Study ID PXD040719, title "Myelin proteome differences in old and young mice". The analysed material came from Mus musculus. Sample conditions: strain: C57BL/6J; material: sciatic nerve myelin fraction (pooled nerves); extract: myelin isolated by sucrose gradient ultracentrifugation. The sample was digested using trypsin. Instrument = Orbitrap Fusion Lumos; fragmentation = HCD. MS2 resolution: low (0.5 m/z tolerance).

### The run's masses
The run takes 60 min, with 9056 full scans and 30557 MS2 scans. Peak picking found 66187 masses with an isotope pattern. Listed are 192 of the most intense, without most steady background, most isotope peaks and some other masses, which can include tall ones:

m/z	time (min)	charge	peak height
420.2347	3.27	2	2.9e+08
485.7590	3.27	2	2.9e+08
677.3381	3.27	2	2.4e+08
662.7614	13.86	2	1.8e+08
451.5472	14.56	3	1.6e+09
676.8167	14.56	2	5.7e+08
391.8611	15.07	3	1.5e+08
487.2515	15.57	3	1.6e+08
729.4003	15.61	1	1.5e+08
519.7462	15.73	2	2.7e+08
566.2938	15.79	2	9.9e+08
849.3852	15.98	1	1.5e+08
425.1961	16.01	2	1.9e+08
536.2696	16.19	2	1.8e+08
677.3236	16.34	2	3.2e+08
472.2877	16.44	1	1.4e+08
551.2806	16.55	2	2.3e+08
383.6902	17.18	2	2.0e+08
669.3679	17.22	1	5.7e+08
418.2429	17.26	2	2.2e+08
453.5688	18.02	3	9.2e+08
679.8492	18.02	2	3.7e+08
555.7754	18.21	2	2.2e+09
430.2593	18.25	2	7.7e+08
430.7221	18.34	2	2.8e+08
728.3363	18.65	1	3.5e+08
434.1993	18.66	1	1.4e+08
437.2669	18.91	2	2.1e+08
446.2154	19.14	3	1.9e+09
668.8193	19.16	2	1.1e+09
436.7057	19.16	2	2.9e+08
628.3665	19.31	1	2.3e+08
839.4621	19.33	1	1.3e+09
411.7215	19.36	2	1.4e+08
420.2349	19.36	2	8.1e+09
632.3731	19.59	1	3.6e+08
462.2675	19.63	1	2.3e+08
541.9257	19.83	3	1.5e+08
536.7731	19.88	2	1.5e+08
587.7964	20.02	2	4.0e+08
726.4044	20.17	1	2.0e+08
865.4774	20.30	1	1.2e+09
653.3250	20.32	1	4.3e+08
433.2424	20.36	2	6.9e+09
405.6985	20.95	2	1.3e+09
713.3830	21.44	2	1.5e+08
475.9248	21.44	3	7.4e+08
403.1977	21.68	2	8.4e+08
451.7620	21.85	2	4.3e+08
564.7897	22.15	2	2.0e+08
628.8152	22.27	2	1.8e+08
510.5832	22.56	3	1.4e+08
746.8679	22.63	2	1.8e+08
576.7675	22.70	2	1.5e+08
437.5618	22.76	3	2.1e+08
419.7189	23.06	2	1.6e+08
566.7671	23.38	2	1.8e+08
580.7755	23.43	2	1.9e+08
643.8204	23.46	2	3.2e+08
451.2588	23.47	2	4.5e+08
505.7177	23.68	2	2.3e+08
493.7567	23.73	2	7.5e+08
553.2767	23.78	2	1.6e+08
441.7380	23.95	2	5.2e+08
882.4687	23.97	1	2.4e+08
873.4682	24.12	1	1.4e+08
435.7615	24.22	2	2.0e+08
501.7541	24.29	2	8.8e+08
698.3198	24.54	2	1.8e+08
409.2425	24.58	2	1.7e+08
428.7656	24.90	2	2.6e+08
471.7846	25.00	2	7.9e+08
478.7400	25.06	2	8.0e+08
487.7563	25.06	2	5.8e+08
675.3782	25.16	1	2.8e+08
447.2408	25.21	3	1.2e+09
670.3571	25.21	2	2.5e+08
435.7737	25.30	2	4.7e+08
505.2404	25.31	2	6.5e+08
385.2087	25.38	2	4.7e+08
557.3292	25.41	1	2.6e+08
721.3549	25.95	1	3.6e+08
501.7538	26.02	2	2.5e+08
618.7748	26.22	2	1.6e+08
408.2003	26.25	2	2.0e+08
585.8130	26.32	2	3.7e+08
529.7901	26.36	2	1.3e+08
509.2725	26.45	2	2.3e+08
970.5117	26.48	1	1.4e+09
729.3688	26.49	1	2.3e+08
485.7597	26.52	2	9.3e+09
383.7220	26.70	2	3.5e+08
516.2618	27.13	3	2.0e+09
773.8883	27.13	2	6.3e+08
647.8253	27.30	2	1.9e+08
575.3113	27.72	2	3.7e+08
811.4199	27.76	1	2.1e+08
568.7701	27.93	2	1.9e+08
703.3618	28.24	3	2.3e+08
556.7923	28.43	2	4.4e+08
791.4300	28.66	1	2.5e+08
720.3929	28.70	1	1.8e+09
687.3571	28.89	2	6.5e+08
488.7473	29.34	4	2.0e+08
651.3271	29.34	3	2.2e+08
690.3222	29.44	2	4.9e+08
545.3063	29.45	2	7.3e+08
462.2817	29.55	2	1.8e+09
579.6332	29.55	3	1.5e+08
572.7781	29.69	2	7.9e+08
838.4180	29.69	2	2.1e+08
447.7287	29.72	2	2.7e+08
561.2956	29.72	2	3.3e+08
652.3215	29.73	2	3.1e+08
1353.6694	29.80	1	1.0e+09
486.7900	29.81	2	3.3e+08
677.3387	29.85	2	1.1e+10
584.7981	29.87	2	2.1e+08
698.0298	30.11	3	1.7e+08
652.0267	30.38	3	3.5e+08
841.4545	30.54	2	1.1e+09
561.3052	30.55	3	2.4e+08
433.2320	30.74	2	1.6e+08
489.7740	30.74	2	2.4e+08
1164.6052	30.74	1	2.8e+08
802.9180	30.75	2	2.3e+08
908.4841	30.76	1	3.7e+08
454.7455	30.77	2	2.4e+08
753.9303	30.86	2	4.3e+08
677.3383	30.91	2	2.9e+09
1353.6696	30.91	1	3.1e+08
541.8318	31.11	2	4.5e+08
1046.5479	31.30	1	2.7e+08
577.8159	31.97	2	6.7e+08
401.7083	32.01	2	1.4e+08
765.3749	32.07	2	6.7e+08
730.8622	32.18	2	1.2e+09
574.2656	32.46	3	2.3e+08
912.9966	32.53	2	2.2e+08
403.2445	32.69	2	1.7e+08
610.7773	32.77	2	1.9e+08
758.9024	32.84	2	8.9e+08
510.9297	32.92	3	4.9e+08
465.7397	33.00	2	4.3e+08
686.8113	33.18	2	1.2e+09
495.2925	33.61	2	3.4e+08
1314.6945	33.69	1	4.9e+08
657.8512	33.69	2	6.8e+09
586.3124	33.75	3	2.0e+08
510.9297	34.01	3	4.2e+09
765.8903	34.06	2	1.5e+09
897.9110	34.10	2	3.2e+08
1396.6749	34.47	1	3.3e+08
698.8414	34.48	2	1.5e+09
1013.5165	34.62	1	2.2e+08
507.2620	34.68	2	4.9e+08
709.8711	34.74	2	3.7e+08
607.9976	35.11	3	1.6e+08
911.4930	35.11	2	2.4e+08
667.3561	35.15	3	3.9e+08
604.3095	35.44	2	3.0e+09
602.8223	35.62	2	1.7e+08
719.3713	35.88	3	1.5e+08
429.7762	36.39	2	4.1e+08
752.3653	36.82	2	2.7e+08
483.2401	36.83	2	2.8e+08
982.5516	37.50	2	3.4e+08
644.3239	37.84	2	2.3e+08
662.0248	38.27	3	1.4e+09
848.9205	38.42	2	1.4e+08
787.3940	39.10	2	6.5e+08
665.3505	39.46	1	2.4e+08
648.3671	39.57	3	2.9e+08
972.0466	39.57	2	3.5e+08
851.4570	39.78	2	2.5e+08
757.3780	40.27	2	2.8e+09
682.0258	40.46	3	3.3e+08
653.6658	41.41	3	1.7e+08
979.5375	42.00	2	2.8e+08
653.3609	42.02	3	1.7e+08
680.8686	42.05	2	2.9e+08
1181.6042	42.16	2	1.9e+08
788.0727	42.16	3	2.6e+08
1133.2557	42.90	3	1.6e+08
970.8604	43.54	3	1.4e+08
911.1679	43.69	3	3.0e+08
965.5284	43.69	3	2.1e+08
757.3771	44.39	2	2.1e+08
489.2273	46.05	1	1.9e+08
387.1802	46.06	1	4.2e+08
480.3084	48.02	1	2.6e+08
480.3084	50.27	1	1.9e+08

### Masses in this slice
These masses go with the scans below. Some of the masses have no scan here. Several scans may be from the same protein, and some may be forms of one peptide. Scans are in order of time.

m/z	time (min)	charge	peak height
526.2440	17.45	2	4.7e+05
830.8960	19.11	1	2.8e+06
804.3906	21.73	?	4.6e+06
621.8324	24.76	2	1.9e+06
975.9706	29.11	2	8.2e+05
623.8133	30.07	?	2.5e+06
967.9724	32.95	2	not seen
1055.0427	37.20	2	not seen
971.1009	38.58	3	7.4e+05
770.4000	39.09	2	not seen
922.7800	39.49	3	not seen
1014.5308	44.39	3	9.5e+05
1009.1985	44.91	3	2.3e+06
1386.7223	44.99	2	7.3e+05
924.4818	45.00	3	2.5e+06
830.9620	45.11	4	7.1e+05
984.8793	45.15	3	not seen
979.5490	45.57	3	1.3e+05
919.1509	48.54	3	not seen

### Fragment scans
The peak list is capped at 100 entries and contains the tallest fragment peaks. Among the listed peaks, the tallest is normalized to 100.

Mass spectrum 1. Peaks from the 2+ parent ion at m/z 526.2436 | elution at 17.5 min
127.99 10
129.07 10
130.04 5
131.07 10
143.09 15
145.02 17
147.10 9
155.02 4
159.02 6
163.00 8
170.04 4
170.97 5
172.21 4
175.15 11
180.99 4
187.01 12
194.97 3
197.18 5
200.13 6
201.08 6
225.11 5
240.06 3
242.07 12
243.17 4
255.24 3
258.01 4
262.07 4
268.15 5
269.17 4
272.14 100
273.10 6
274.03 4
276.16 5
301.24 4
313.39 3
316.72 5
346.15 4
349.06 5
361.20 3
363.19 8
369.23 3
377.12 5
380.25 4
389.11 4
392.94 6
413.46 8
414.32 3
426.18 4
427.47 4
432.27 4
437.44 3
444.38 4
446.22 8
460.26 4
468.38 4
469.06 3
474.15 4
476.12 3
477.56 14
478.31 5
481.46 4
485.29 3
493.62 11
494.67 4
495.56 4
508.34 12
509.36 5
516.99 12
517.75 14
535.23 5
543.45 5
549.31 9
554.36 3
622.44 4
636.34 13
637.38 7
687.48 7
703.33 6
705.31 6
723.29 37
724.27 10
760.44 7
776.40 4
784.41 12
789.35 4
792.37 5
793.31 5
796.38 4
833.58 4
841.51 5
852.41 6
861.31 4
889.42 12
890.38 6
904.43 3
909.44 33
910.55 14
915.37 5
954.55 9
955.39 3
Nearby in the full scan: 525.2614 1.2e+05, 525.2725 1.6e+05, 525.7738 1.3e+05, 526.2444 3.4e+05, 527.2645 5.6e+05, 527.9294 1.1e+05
Best candidate: AAGESSWSTR
Certainty: 99%
Alternative assignments: none
Source protein: KN motif and ankyrin repeat domain-containing protein 4 (Kank4, Q6P9J5)
Annotation: 175.15 -> y1 +R | 276.16 -> y2 +T | 363.19 -> y3 +S | 549.31 -> y4 +W | 636.34 -> y5 +S | 723.29 -> y6 +S | 852.41 -> y7 +E | 909.44 -> y8 +G | 143.09 -> b2 +AA | 200.13 -> b3 +G | 776.40 -> b8 | 346.15 -> y3-17 | 705.31 -> y6-18 | 485.29 -> b6-18 | 301.24 -> a4 | 637.38 -> y5 isotope | 724.27 -> y6 isotope | 910.55 -> y8 isotope

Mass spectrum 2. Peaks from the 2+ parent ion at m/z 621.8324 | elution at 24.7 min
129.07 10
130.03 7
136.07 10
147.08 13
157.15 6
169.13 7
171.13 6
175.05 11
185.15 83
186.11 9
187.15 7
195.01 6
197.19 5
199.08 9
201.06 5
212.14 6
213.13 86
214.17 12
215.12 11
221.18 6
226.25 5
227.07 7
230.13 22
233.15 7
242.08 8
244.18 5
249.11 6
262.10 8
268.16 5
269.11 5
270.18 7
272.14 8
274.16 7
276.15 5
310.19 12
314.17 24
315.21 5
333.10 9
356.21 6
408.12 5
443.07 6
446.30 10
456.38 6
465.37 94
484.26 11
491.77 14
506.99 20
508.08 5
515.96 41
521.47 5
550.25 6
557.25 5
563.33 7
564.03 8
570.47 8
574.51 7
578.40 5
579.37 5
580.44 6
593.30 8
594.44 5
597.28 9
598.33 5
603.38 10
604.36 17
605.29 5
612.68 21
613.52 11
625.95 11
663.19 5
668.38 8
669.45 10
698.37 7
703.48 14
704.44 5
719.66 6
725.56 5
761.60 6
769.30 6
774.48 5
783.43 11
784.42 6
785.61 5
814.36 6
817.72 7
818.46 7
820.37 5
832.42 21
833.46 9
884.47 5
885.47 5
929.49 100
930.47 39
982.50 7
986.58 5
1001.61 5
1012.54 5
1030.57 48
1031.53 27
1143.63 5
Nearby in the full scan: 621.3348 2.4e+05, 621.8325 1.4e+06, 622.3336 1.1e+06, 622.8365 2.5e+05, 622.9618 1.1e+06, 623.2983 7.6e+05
Best candidate: VLTPEEQLADK
Certainty: 99%
Alternative assignments: none
Source protein: Eukaryotic translation initiation factor 3 subunit J-A (Eif3j1, Q3UGC7) (or a close relative)
Annotation: 147.08 -> y1 +K | 262.10 -> y2 +D | 333.10 -> y3 +A | 446.30 -> y4 +L | 703.48 -> y6 +EQ | 832.42 -> y7 +E | 929.49 -> y8 +P | 465.37 -> y8^2 | 1030.57 -> y9 +T | 515.96 -> y9^2 | 1143.63 -> y10 +L | 213.13 -> b2 +VL | 314.17 -> b3 +T | 669.45 -> b6 +PEE | 129.07 -> y1-18 | 244.18 -> y2-18 | 814.36 -> y7-18 | 1012.54 -> y9-18 | 185.15 -> a2 | 612.68 -> precursor-18^2 | 704.44 -> y6 isotope | 833.46 -> y7 isotope | 930.47 -> y8 isotope | 1031.53 -> y9 isotope

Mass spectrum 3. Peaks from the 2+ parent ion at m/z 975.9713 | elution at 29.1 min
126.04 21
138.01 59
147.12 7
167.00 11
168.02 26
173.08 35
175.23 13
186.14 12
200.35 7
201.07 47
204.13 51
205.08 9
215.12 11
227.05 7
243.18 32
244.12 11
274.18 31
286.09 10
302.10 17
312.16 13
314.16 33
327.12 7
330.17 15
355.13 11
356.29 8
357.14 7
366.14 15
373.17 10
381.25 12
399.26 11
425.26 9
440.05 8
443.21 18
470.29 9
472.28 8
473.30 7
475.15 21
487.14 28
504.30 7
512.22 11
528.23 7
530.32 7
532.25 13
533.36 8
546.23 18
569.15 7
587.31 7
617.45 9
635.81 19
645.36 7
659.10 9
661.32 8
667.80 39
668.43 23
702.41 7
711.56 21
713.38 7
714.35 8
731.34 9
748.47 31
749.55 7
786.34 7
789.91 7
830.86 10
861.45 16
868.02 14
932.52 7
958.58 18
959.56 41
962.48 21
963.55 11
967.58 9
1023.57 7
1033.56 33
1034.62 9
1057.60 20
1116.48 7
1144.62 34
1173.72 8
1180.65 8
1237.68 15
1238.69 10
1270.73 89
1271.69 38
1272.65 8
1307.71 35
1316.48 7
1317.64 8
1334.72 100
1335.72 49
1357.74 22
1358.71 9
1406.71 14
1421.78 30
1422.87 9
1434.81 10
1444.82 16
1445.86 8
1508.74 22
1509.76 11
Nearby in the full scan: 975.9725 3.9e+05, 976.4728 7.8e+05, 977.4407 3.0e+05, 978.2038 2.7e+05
Best candidate: SILESSPGM(ox)ATLSEEEVR
Certainty: 99%
Alternative assignments: none
Source protein: Calcitonin (Calca, P70160)
Annotation: 175.23 -> y1 +R | 274.18 -> y2 +V | 532.25 -> y4 +EE | 661.32 -> y5 +E | 748.47 -> y6 +S | 861.45 -> y7 +L | 962.48 -> y8 +T | 1033.56 -> y9 +A | 1180.65 -> y10 +M(ox) | 1237.68 -> y11 +G | 1334.72 -> y12 +P | 667.80 -> y12^2 | 1421.78 -> y13 +S | 711.56 -> y13^2 | 1508.74 -> y14 +S | 932.52 -> y17^2 +ILE | 201.07 -> b2 +SI | 314.16 -> b3 +L | 443.21 -> b4 +E | 530.32 -> b5 +S | 617.45 -> b6 +S | 714.35 -> b7 +P | 731.34 -> y6-17 | 1316.48 -> y12-18 | 1317.64 -> y12-17 | 702.41 -> y13-18^2 | 425.26 -> b4-18 | 512.22 -> b5-18 | 173.08 -> a2 | 286.09 -> a3 | 749.55 -> y6 isotope | 963.55 -> y8 isotope | 1034.62 -> y9 isotope | 1238.69 -> y11 isotope | 1335.72 -> y12 isotope | 1422.87 -> y13 isotope | 1509.76 -> y14 isotope

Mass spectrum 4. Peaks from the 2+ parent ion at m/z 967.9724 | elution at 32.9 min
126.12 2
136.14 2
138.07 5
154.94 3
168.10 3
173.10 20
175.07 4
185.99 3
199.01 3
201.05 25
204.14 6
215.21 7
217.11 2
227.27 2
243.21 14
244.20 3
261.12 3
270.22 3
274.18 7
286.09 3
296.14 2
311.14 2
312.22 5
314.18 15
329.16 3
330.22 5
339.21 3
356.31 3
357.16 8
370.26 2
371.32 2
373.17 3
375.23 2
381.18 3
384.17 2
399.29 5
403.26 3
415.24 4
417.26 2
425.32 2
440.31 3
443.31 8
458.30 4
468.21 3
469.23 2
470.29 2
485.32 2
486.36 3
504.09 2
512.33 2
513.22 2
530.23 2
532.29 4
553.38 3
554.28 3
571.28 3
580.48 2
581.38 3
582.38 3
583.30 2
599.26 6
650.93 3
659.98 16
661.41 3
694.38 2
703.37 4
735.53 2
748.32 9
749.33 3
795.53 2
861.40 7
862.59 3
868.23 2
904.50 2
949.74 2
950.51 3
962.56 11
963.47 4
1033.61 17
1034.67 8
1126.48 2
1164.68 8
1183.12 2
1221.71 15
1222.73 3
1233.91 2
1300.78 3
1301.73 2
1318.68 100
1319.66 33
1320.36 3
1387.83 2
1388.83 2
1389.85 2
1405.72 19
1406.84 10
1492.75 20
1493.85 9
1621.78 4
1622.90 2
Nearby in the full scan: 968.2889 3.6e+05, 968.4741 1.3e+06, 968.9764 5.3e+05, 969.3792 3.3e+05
Relative to scan 3, this peptide measures about 16.00 Da lighter. The peaks in common include that scan's y1, y2, y4, y5, y6, y7, y8 and y9. Shifted by that mass, divided by the ion's charge: scan 3's y10 to 1164.68, y11 to 1221.71, y12 to 1318.68, y12^2 to 659.98, y13 to 1405.72.
Best candidate: SILESSPGMATLSEEEVR
Certainty: 99%
Alternative assignments: none
Source protein: Calcitonin (Calca, P70160)
Annotation: 175.07 -> y1 +R | 274.18 -> y2 +V | 403.26 -> y3 +E | 532.29 -> y4 +E | 661.41 -> y5 +E | 748.32 -> y6 +S | 861.40 -> y7 +L | 962.56 -> y8 +T | 1033.61 -> y9 +A | 1164.68 -> y10 +M | 1221.71 -> y11 +G | 1318.68 -> y12 +P | 659.98 -> y12^2 | 1405.72 -> y13 +S | 1492.75 -> y14 +S | 1621.78 -> y15 +E | 201.05 -> b2 +SI | 314.18 -> b3 +L | 443.31 -> b4 +E | 530.23 -> b5 +S | 1300.78 -> y12-18 | 1387.83 -> y13-18 | 296.14 -> b3-18 | 425.32 -> b4-18 | 512.33 -> b5-18 | 599.26 -> b6-18 | 173.10 -> a2 | 415.24 -> a4 | 749.33 -> y6 isotope | 862.59 -> y7 isotope | 963.47 -> y8 isotope | 1034.67 -> y9 isotope | 1222.73 -> y11 isotope | 1319.66 -> y12 isotope | 1406.84 -> y13 isotope | 1493.85 -> y14 isotope | 1622.90 -> y15 isotope

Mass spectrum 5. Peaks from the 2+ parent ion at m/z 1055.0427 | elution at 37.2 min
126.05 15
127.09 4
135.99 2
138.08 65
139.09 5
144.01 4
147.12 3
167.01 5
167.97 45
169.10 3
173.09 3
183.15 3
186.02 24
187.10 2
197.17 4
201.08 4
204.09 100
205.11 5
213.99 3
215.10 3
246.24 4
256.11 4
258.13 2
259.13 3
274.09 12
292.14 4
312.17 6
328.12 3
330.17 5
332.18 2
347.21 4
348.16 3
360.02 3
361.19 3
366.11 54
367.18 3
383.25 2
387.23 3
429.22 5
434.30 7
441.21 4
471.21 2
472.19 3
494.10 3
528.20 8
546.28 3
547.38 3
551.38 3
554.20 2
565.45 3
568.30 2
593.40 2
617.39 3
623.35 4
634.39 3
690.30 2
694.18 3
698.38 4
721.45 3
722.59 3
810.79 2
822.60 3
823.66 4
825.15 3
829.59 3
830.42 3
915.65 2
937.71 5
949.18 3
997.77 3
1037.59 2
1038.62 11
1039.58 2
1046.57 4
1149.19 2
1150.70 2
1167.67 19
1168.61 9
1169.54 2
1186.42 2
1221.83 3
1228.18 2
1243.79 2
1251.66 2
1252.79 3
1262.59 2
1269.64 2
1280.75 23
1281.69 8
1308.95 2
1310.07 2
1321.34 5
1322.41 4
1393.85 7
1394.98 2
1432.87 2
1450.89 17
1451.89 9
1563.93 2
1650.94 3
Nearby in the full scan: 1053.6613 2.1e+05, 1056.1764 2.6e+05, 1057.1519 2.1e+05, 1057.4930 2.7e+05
Best candidate: VTEESLGLLETDTSSISSLK
Certainty: 99%
Alternative assignments: none
Source protein: KN motif and ankyrin repeat domain-containing protein 4 (Kank4, Q6P9J5)
Annotation: 147.12 -> y1 +K | 434.30 -> y4 +SSL | 547.38 -> y5 +I | 634.39 -> y6 +S | 721.45 -> y7 +S | 822.60 -> y8 +T | 937.71 -> y9 +D | 1038.62 -> y10 +T | 1167.67 -> y11 +E | 1280.75 -> y12 +L | 1393.85 -> y13 +L | 1450.89 -> y14 +G | 1563.93 -> y15 +L | 1650.94 -> y16 +S | 330.17 -> b3 +VTE | 546.28 -> b5 +ES | 829.59 -> b8 +LGL | 617.39 -> y6-17 | 1150.70 -> y11-17 | 1432.87 -> y14-18 | 183.15 -> b2-18 | 312.17 -> b3-18 | 441.21 -> b4-18 | 698.38 -> b7-18 | 1269.64 -> b12-18 | 1039.58 -> y10 isotope | 1168.61 -> y11 isotope | 1281.69 -> y12 isotope | 1394.98 -> y13 isotope | 1451.89 -> y14 isotope

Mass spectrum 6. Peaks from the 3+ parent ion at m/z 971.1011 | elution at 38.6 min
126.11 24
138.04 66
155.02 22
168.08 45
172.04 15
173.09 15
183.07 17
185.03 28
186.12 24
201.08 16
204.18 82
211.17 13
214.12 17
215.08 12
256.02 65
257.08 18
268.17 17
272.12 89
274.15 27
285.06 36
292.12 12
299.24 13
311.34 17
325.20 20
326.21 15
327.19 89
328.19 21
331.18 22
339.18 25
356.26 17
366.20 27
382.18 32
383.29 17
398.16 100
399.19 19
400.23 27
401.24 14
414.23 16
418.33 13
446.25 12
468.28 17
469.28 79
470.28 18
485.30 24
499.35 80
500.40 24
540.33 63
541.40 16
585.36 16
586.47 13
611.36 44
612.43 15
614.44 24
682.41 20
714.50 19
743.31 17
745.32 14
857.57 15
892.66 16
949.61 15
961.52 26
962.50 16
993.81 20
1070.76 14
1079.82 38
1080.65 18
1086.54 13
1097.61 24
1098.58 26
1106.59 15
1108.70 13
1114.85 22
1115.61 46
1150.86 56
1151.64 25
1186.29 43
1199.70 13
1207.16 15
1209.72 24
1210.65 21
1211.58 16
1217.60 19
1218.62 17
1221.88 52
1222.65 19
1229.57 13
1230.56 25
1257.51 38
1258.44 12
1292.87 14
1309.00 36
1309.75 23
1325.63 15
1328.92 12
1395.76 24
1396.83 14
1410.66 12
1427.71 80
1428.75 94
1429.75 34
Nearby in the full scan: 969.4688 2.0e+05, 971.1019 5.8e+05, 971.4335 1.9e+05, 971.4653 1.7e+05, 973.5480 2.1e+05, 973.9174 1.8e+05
Best candidate: (carb)-AAAAAAAAAAGDSDSWDADTFSMEDPVRK
Certainty: 50%
Alternative assignments: none of these 50%
Source protein: Eukaryotic translation initiation factor 3 subunit J-A (Eif3j1, Q3UGC7) (or a close relative), if the peptide is right
Annotation: 499.35 -> y4 | 614.44 -> y5 +D | 743.31 -> y6 +E | 961.52 -> y8 +SM | 1108.70 -> y9 +F | 1209.72 -> y10 +T | 1395.76 -> y12 +AD | 892.66 -> y15^2 +SWD | 993.81 -> y17^2 +SD | 1079.82 -> y19^2 +GD | 1114.85 -> y20^2 +A | 1150.86 -> y21^2 +A | 1186.29 -> y22^2 +A | 1221.88 -> y23^2 +A | 1257.51 -> y24^2 +A | 1292.87 -> y25^2 +A | 1207.16 -> b25^2 | 285.06 -> y2-18 | 168.08 -> b2-18 | 500.40 -> y4 isotope | 962.50 -> y8 isotope | 1210.65 -> y10 isotope | 1396.83 -> y12 isotope

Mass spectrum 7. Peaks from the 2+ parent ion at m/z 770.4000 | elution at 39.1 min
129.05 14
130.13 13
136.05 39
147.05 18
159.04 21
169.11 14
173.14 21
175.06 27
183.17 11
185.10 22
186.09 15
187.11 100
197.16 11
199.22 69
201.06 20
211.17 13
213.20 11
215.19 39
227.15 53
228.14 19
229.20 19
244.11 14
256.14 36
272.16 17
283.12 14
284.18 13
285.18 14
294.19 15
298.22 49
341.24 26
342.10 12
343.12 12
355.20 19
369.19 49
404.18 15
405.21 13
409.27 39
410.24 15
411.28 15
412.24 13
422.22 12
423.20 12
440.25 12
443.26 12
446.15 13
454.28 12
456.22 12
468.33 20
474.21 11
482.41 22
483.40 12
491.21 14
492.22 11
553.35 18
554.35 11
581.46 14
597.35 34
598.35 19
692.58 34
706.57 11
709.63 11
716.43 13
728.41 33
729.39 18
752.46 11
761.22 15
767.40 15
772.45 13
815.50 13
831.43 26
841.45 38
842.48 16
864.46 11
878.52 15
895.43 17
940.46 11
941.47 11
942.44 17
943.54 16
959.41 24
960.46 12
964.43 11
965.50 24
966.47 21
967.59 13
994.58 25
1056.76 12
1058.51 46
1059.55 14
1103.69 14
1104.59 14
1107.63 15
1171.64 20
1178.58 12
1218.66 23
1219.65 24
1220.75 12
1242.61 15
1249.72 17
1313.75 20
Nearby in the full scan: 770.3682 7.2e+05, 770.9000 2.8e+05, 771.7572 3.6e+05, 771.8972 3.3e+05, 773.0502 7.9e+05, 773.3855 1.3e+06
Best candidate: LLAALVQDYMQM(ox)K
Certainty: 99%
Alternative assignments: none
Source protein: Calcitonin (Calca, P70160)
Annotation: 147.05 -> y1 +K | 294.19 -> y2 +M(ox) | 422.22 -> y3 +Q | 553.35 -> y4 +M | 716.43 -> y5 +Y | 831.43 -> y6 +D | 959.41 -> y7 +Q | 1058.51 -> y8 +V | 1171.64 -> y9 +L | 1242.61 -> y10 +A | 1313.75 -> y11 +A | 227.15 -> b2 +LL | 298.22 -> b3 +A | 369.19 -> b4 +A | 482.41 -> b5 +L | 581.46 -> b6 +V | 404.18 -> y3-18 | 199.22 -> a2 | 341.24 -> a4 | 454.28 -> a5 | 136.05 -> imm(Y) | 960.46 -> y7 isotope | 1059.55 -> y8 isotope

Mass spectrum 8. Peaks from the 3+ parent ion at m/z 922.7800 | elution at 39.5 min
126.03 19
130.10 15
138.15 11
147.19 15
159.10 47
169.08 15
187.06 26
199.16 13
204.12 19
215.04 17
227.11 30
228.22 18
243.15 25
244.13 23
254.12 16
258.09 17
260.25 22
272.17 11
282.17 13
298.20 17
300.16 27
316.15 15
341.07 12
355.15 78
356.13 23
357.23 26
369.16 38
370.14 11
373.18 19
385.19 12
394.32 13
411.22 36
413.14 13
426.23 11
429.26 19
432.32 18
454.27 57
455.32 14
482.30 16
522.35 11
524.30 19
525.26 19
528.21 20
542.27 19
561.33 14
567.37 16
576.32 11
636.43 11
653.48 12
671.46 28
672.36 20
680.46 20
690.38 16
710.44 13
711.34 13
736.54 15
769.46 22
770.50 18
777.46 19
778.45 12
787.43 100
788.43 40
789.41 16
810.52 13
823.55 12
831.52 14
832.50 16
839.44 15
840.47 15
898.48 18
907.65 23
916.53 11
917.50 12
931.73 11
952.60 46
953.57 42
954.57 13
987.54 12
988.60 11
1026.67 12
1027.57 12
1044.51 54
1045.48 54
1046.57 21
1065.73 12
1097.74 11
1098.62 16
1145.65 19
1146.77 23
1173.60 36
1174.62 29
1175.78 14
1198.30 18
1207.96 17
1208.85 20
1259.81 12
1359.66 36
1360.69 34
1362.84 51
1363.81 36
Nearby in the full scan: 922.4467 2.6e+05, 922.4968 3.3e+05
Best candidate: ELGELEPAIPEQVWEGAEPEEGDLK as its M+2 isotope
Certainty: 98%
Alternative assignments: none
Source protein: KN motif and ankyrin repeat domain-containing protein 4 (Kank4, Q6P9J5)
Annotation: 147.19 -> y1 +K | 260.25 -> y2 +L | 432.32 -> y4 +GD | 561.33 -> y5 +E | 690.38 -> y6 +E | 787.43 -> y7 +P | 987.54 -> y9 +AE | 1044.51 -> y10 +G | 1173.60 -> y11 +E | 1359.66 -> y12 +W | 680.46 -> y12^2 | 243.15 -> b2 +EL | 300.16 -> b3 +G | 429.26 -> b4 +E | 542.27 -> b5 +L | 839.44 -> b8 +EPA | 952.60 -> b9 +I | 130.10 -> y1-17 | 357.23 -> y3-18 | 769.46 -> y7-18 | 282.17 -> b3-18 | 411.22 -> b4-18 | 524.30 -> b5-18 | 272.17 -> a3 | 671.46 -> b6 or y12-18^2 | 159.10 -> imm(W) | 788.43 -> y7 isotope | 1174.62 -> y11 isotope | 1360.69 -> y12 isotope

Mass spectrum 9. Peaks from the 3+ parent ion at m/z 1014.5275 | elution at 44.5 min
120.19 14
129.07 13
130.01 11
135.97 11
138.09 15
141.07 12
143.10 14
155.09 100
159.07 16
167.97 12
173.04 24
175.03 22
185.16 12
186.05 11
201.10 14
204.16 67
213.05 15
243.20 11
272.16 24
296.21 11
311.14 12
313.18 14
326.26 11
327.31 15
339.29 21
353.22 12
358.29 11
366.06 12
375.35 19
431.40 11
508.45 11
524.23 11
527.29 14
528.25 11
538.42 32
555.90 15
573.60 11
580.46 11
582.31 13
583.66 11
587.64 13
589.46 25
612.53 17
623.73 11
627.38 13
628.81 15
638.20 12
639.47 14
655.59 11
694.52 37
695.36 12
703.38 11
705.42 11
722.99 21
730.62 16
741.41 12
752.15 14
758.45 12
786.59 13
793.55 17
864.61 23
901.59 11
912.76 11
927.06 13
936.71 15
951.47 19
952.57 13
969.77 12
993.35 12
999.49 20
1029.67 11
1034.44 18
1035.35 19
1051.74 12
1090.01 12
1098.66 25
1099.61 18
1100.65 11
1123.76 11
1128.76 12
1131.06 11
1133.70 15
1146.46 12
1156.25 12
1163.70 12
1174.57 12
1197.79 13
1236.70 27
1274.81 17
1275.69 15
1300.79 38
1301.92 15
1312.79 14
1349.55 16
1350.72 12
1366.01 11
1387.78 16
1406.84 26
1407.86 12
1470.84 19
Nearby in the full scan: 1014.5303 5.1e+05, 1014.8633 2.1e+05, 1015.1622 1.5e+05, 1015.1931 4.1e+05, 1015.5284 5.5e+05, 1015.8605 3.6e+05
Best candidate: GGRFYITGFFQILAGLCVM(ox)SAAAIYTVR
Certainty: 99%
Alternative assignments: none
Source protein: Peripheral myelin protein 22 (Pmp22, P16646)
Annotation: 375.35 -> y3 +TVR | 538.42 -> y4 +Y | 326.26 -> y5^2 +I | 793.55 -> y7 +AA | 864.61 -> y8 +A | 951.47 -> y9 +S | 1098.66 -> y10 +M(ox) | 1197.79 -> y11 +V | 1300.79 -> y12 +C | 1470.84 -> y14 +GL | 1312.79 -> y24^2 | 1274.81 -> b11 | 1387.78 -> b12 +I | 786.59 -> b14^2 +LA | 358.29 -> y3-17 | 694.52 -> b6 or b12^2 | 120.19 -> imm(F) | 952.57 -> y9 isotope | 1099.61 -> y10 isotope | 1275.69 -> b11 isotope | 1301.92 -> y12 isotope

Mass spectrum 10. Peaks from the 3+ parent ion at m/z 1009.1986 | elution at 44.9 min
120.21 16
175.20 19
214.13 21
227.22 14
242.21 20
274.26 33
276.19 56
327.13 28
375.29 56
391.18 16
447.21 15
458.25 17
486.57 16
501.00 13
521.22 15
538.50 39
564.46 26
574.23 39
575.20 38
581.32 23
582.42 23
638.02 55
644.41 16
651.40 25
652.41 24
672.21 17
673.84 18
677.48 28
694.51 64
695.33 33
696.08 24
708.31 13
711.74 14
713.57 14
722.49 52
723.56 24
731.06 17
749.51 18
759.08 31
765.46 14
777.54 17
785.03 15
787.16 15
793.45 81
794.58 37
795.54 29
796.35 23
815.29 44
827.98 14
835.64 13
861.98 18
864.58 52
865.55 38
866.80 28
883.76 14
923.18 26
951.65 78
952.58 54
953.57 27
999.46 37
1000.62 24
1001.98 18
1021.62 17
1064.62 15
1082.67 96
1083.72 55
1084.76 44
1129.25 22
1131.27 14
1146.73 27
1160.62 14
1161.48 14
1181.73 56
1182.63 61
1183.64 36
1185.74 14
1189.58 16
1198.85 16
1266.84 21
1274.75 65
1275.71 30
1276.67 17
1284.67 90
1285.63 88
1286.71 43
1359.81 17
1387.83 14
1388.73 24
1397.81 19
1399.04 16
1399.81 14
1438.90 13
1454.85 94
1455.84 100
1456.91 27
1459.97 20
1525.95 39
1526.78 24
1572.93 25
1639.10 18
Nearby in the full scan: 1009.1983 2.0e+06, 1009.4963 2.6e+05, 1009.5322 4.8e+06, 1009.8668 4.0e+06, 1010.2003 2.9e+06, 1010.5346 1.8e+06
Relative to scan 9, this peptide measures about 15.99 Da lighter. Shared peaks include scan 9's b11, b12, y3, y4, y7, y8 and y9. Moved by the same mass: scan 9's y10 to 1082.67, y11 to 1181.73, y12 to 1284.67, y14 to 1454.85.
Best candidate: GGRFYITGFFQILAGLCVMSAAAIYTVR
Certainty: 99%
Alternative assignments: none
Source protein: Peripheral myelin protein 22 (Pmp22, P16646)
Annotation: 175.20 -> y1 +R | 274.26 -> y2 +V | 375.29 -> y3 +T | 538.50 -> y4 +Y | 651.40 -> y5 +I | 722.49 -> y6 +A | 793.45 -> y7 +A | 864.58 -> y8 +A | 951.65 -> y9 +S | 1082.67 -> y10 +M | 1181.73 -> y11 +V | 1284.67 -> y12 +C | 1397.81 -> y13 +L | 1454.85 -> y14 +G | 1525.95 -> y15 +A | 1639.10 -> y16 +L | 581.32 -> b5 | 999.46 -> b9 | 1146.73 -> b10 +F | 1274.75 -> b11 +Q | 638.02 -> b11^2 | 1387.83 -> b12 +I | 815.29 -> b15^2 +LAG | 923.18 -> b17^2 +LC | 1064.62 -> y10-18 | 677.48 -> b6-17 | 1359.81 -> a12 | 694.51 -> b6 or b12^2 | 777.54 -> b7-18 or b14-18^2 | 120.21 -> imm(F) | 723.56 -> y6 isotope | 794.58 -> y7 isotope | 952.58 -> y9 isotope | 1000.62 -> b9 isotope | 1083.72 -> y10 isotope | 1275.71 -> b11 isotope | 1285.63 -> y12 isotope | 1526.78 -> y15 isotope

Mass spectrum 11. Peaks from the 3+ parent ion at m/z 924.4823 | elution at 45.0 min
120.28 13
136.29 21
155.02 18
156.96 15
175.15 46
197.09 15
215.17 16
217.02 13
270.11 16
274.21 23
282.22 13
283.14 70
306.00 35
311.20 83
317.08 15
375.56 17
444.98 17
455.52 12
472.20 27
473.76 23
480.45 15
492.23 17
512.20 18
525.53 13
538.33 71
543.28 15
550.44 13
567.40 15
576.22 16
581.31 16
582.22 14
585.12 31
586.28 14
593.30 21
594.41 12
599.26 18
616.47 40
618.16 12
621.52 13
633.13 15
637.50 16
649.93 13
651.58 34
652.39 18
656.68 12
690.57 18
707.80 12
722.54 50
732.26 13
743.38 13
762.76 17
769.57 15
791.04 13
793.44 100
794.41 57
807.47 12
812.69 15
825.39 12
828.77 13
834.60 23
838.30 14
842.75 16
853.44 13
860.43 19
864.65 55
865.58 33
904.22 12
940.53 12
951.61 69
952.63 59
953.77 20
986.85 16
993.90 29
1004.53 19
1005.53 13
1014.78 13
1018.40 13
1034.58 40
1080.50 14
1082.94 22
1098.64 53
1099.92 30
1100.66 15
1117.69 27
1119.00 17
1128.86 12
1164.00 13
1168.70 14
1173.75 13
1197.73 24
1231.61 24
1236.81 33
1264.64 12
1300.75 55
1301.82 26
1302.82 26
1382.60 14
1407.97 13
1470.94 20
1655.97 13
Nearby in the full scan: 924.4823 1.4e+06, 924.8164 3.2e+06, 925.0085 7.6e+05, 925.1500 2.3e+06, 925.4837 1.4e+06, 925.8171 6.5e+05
Against scan 9, the neutral mass is about 270.14 Da lighter. Shared peaks include that scan's y4, y7, y8, y9, y10, y11, y12 and y14. Moved by the same mass: that scan's b11 to 1004.53 (b8 here), b12 to 1117.69 (b9 here).
Best candidate: FYITGFFQILAGLCVM(ox)SAAAIYTVR
Certainty: 99%
Alternative assignments: none
Source protein: Peripheral myelin protein 22 (Pmp22, P16646)
Annotation: 175.15 -> y1 +R | 274.21 -> y2 +V | 538.33 -> y4 +YT | 722.54 -> y6 +AI | 793.44 -> y7 +A | 864.65 -> y8 +A | 951.61 -> y9 +S | 1098.64 -> y10 +M(ox) | 1197.73 -> y11 +V | 1300.75 -> y12 +C | 707.80 -> y13^2 +L | 1470.94 -> y14 +G | 311.20 -> b2 +FY | 1004.53 -> b8 | 1117.69 -> b9 +I | 1100.66 -> b9-17 | 1655.97 -> b15-18 | 283.14 -> a2 | 136.29 -> imm(Y) | 794.41 -> y7 isotope | 865.58 -> y8 isotope | 1005.53 -> b8 isotope

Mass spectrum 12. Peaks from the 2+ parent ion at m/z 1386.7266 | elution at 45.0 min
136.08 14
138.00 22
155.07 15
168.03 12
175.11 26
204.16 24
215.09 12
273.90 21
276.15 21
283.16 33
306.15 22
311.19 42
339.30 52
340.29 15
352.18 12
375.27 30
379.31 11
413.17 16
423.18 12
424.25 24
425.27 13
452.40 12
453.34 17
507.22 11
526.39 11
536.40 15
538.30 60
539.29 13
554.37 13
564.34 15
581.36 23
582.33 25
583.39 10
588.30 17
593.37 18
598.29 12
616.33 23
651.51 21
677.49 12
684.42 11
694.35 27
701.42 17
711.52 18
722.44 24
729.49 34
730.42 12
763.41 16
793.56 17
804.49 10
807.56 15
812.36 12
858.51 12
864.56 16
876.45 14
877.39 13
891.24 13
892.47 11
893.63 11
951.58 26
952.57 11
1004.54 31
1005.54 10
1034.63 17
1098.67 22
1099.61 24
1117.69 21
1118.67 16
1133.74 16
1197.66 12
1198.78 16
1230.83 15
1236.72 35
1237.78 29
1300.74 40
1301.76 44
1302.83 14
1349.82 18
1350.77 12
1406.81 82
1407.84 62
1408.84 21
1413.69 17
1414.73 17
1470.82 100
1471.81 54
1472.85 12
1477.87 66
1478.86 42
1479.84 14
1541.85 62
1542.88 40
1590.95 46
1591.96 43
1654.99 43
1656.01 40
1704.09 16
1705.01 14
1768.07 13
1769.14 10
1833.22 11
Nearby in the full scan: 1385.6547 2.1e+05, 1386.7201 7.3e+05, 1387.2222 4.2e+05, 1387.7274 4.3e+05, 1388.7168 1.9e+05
Best candidate: FYITGFFQILAGLCVM(ox)SAAAIYTVR as its M+1 isotope
Certainty: 99%
Alternative assignments: none
Source protein: Peripheral myelin protein 22 (Pmp22, P16646)
Annotation: 175.11 -> y1 +R | 375.27 -> y3 +TV | 538.30 -> y4 +Y | 651.51 -> y5 +I | 722.44 -> y6 +A | 793.56 -> y7 +A | 864.56 -> y8 +A | 951.58 -> y9 +S | 1098.67 -> y10 +M(ox) | 1197.66 -> y11 +V | 1300.74 -> y12 +C | 1413.69 -> y13 +L | 1470.82 -> y14 +G | 1541.85 -> y15 +A | 1654.99 -> y16 +L | 1768.07 -> y17 +I | 311.19 -> b2 +FY | 424.25 -> b3 +I | 582.33 -> b5 +TG | 729.49 -> b6 +F | 876.45 -> b7 +F | 1004.54 -> b8 +Q | 1117.69 -> b9 +I | 1230.83 -> b10 +L | 1301.76 -> b11 +A | 507.22 -> b4-18 | 564.34 -> b5-18 | 858.51 -> b7-18 | 1099.61 -> b9-18 | 283.16 -> a2 | 554.37 -> a5 | 701.42 -> a6 | 136.08 -> imm(Y) | 539.29 -> y4 isotope | 583.39 -> b5 isotope | 730.42 -> b6 isotope | 952.57 -> y9 isotope | 1005.54 -> b8 isotope | 1118.67 -> b9 isotope | 1302.83 -> b11 isotope | 1414.73 -> y13 isotope | 1542.88 -> y15 isotope | 1656.01 -> y16 isotope | 1769.14 -> y17 isotope

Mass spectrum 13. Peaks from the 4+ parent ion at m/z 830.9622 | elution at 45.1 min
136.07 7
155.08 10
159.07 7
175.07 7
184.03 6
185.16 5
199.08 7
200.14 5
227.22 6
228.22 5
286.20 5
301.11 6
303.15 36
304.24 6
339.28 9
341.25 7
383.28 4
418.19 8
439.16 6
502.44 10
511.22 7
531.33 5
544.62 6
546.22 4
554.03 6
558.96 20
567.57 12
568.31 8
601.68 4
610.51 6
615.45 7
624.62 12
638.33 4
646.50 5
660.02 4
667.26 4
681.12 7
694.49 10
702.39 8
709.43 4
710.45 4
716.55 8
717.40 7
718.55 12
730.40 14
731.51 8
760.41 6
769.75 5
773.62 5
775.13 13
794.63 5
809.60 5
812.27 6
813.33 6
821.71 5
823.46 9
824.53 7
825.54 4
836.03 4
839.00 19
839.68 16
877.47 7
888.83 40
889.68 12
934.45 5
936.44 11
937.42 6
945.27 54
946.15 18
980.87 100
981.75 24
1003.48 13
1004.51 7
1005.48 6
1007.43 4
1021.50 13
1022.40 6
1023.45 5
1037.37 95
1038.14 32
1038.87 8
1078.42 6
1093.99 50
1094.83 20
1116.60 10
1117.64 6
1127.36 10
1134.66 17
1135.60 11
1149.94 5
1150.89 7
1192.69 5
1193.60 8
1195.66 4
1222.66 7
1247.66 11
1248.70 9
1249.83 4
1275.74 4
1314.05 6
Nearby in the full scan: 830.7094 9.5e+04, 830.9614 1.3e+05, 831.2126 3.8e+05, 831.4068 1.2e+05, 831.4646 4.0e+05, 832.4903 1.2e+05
Best candidate: YHTGSLAFGSLILAIVQIIRVMLEYLDQR as its M+1 isotope
Certainty: 99%
Alternative assignments: none
Source protein: Choline transporter-like protein 2 (Slc44a2, Q8BY89)
Annotation: 175.07 -> y1 +R | 303.15 -> y2 +Q | 418.19 -> y3 +D | 531.33 -> y4 +L | 694.49 -> y5 +Y | 823.46 -> y6 +E | 936.44 -> y7 +L | 718.55 -> y11^2 | 775.13 -> y12^2 +I | 839.00 -> y13^2 +Q | 888.83 -> y14^2 +V | 945.27 -> y15^2 +I | 980.87 -> y16^2 +A | 1037.37 -> y17^2 +L | 1093.99 -> y18^2 +I | 301.11 -> b2 +YH | 546.22 -> b5 +TGS | 730.40 -> b7 +LA | 877.47 -> b8 +F | 934.45 -> b9 +G | 1021.50 -> b10 +S | 511.22 -> b10^2 | 1134.66 -> b11 +L | 1247.66 -> b12 +I | 716.55 -> b14^2 +LA | 1127.36 -> b21^2 | 1192.69 -> b22^2 +M | 286.20 -> y2-17 | 1003.48 -> b10-18 | 1116.60 -> b11-18 | 702.39 -> a7 | 624.62 -> b12^2 or y15-18^3 | 731.51 -> b7 isotope | 937.42 -> y7 isotope | 1004.51 -> b10-18 isotope | 1022.40 -> b10 isotope | 1117.64 -> b11-18 isotope | 1135.60 -> b11 isotope | 1248.70 -> b12 isotope

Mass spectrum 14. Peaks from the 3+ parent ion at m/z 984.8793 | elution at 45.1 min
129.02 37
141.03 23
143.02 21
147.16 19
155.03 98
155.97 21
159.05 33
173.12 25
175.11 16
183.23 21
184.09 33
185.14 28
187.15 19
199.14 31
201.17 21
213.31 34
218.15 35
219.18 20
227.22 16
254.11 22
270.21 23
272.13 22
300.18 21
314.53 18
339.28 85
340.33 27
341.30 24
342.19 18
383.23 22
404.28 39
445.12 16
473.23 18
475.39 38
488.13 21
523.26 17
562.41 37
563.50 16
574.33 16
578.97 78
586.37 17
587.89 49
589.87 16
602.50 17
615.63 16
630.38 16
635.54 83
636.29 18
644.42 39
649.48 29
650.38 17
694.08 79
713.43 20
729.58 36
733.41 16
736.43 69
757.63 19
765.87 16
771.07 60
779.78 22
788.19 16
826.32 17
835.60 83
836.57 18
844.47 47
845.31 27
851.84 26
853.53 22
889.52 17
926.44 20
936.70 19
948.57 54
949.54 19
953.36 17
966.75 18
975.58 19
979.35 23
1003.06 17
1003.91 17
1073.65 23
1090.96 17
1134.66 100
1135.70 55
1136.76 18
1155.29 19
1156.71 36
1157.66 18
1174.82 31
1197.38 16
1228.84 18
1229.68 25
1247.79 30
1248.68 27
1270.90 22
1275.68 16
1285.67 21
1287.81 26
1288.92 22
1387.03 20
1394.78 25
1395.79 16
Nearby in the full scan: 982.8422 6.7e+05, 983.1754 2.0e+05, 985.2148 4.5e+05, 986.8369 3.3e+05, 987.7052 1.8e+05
Best candidate: KLPM(ox)IDFIVTLVATFLWLVSSSAWAK
Certainty: 99%
Alternative assignments: none
Source protein: Synaptophysin-like protein 1 (Sypl1, O09117)
Annotation: 147.16 -> y1 +K | 218.15 -> y2 +A | 404.28 -> y3 +W | 475.39 -> y4 +A | 562.41 -> y5 +S | 649.48 -> y6 +S | 736.43 -> y7 +S | 835.60 -> y8 +V | 948.57 -> y9 +L | 1134.66 -> y10 +W | 1247.79 -> y11 +L | 1394.78 -> y12 +F | 339.28 -> b3 +KLP | 1073.65 -> b9 | 1174.82 -> b10 +T | 587.89 -> b10^2 | 1287.81 -> b11 +L | 644.42 -> b11^2 | 694.08 -> b12^2 +V | 729.58 -> b13^2 +A | 853.53 -> b15^2 +TF | 1003.06 -> b17^2 +LW | 201.17 -> y2-17 | 1229.68 -> y11-18 | 1156.71 -> b10-18 | 771.07 -> b14-18^2 | 844.47 -> b7-17 or b15-18^2 | 159.05 -> imm(W) | 563.50 -> y5 isotope | 836.57 -> y8 isotope | 949.54 -> y9 isotope | 1135.70 -> y10 isotope | 1248.68 -> y11 isotope | 1288.92 -> b11 isotope | 1395.79 -> y12 isotope

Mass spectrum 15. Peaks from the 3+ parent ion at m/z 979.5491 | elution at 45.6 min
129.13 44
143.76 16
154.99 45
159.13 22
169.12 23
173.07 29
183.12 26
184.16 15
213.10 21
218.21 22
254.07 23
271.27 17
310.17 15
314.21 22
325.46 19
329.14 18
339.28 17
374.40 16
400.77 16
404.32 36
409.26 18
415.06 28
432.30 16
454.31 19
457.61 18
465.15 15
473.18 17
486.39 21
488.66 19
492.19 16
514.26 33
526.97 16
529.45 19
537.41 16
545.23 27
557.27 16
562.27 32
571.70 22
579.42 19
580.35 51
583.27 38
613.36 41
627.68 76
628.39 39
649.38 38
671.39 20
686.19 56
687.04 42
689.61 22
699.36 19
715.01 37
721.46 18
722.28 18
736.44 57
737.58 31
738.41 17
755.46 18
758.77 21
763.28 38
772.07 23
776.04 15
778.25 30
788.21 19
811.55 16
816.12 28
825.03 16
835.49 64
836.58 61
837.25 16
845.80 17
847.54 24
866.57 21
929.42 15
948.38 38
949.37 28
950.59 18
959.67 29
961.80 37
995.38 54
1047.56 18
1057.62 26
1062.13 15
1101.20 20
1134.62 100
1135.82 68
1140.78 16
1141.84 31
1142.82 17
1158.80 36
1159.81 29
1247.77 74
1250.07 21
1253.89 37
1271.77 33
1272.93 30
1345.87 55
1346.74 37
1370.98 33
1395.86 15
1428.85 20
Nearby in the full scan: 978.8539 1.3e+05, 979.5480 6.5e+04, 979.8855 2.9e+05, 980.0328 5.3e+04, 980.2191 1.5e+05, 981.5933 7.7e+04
Compared with scan 14, the neutral mass is about 15.99 Da lighter. Shared peaks include that scan's y2, y3, y5, y6, y7, y8, y10 and y11. Shifted by that mass, divided by the ion's charge: scan 14's b9 to 1057.62, b10 to 1158.80, b11 to 1271.77, b12^2 to 686.19, b13^2 to 721.46.
Best candidate: KLPMIDFIVTLVATFLWLVSSSAWAK
Certainty: 99%
Alternative assignments: none
Source protein: Synaptophysin-like protein 1 (Sypl1, O09117)
Annotation: 218.21 -> y2 +AK | 404.32 -> y3 +W | 562.27 -> y5 +SA | 649.38 -> y6 +S | 325.46 -> y6^2 | 736.44 -> y7 +S | 835.49 -> y8 +V | 1134.62 -> y10 +WL | 1247.77 -> y11 +L | 339.28 -> b3 +KLP | 583.27 -> b5 +MI | 1057.62 -> b9 | 529.45 -> b9^2 | 1158.80 -> b10 +T | 1271.77 -> b11 +L | 1370.98 -> b12 +V | 686.19 -> b12^2 | 721.46 -> b13^2 +A | 772.07 -> b14^2 +T | 845.80 -> b15^2 +F | 995.38 -> b17^2 +LW | 1101.20 -> b19^2 +LV | 129.13 -> y1-18 | 1140.78 -> b10-18 | 1395.86 -> b25^2 or y25-18^2 | 159.13 -> imm(W) | 737.58 -> y7 isotope | 1135.82 -> y10 isotope | 1159.81 -> b10 isotope | 1272.93 -> b11 isotope

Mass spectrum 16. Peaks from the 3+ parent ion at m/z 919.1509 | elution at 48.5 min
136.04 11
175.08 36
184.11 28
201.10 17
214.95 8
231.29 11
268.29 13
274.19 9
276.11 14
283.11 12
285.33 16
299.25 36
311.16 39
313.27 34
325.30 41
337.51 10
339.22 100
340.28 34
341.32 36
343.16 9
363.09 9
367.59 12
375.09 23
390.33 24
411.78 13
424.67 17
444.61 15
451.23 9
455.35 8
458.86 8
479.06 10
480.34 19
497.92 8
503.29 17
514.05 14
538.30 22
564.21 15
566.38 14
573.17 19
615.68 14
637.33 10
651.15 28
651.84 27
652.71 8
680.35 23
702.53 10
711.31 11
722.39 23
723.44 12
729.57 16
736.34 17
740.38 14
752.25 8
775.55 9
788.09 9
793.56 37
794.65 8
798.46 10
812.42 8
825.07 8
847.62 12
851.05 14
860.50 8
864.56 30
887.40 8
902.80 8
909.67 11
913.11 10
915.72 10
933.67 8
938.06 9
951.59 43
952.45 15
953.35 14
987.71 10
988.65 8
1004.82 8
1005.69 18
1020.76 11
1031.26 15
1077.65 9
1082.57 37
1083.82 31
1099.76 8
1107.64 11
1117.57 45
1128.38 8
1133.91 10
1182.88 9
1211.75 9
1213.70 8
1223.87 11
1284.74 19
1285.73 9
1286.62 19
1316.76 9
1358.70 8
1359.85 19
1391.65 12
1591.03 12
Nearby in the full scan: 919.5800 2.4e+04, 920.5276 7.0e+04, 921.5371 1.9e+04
Compared with scan 11, this peptide measures about 15.99 Da lighter. The peaks in common include scan 11's b9, y1, y2, y4, y6, y7, y8 and y9. Shifted by that mass: that scan's y10 to 1082.57, y12 to 1284.74.
Best candidate: FYITGFFQILAGLCVMSAAAIYTVR
Certainty: 99%
Alternative assignments: none
Source protein: Peripheral myelin protein 22 (Pmp22, P16646)
Annotation: 175.08 -> y1 +R | 274.19 -> y2 +V | 375.09 -> y3 +T | 538.30 -> y4 +Y | 722.39 -> y6 +AI | 793.56 -> y7 +A | 864.56 -> y8 +A | 951.59 -> y9 +S | 1082.57 -> y10 +M | 1284.74 -> y12 +CV | 311.16 -> b2 +FY | 1117.57 -> b9 | 1358.70 -> b12 +LAG | 736.34 -> b13^2 +L | 788.09 -> b14^2 +C | 775.55 -> y7-18 | 933.67 -> y9-18 | 564.21 -> b5-18 | 711.31 -> b6-18 | 1213.70 -> b10-17 | 283.11 -> a2 | 136.04 -> imm(Y) | 723.44 -> y6 isotope | 794.65 -> y7 isotope | 952.45 -> y9 isotope | 1285.73 -> y12 isotope

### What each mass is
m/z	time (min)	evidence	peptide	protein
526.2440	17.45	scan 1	AAGESSWSTR	Kank4
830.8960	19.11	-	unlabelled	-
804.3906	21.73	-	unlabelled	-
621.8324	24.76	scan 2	VLTPEEQLADK	Eif3j1 (or a close relative)
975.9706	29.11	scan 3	SILESSPGM(ox)ATLSEEEVR	Calca
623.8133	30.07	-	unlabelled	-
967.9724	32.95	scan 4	SILESSPGMATLSEEEVR	Calca
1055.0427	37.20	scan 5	VTEESLGLLETDTSSISSLK	Kank4
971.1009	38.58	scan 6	(carb)-AAAAAAAAAAGDSDSWDADTFSMEDPVRK (uncertain)	Eif3j1 (or a close relative), if the peptide is right
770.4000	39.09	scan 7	LLAALVQDYMQM(ox)K	Calca
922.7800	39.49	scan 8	ELGELEPAIPEQVWEGAEPEEGDLK as its M+2 isotope	Kank4
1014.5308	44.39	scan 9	GGRFYITGFFQILAGLCVM(ox)SAAAIYTVR	Pmp22
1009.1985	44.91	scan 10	GGRFYITGFFQILAGLCVMSAAAIYTVR	Pmp22
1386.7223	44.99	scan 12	FYITGFFQILAGLCVM(ox)SAAAIYTVR as its M+1 isotope	Pmp22
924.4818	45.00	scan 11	FYITGFFQILAGLCVM(ox)SAAAIYTVR	Pmp22
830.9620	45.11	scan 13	YHTGSLAFGSLILAIVQIIRVMLEYLDQR as its M+1 isotope	Slc44a2
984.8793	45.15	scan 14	KLPM(ox)IDFIVTLVATFLWLVSSSAWAK	Sypl1
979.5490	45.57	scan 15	KLPMIDFIVTLVATFLWLVSSSAWAK	Sypl1
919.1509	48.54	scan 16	FYITGFFQILAGLCVMSAAAIYTVR	Pmp22

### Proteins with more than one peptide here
- Scans 1, 5 and 8: 3 peptides of KN motif and ankyrin repeat domain-containing protein 4 (Kank4, Q6P9J5). These scans cover residues 219-243, 330-349 and 525-534 of its 1016 residues.
- Scans 3, 4 and 7: 2 peptides of Calcitonin (Calca, P70160). These scans cover residues 30-60 of its 136 residues.
- Scans 9, 10, 11, 12 and 16: 2 peptides of Peripheral myelin protein 22 (Pmp22, P16646). These scans cover residues 93-120 of its 161 residues.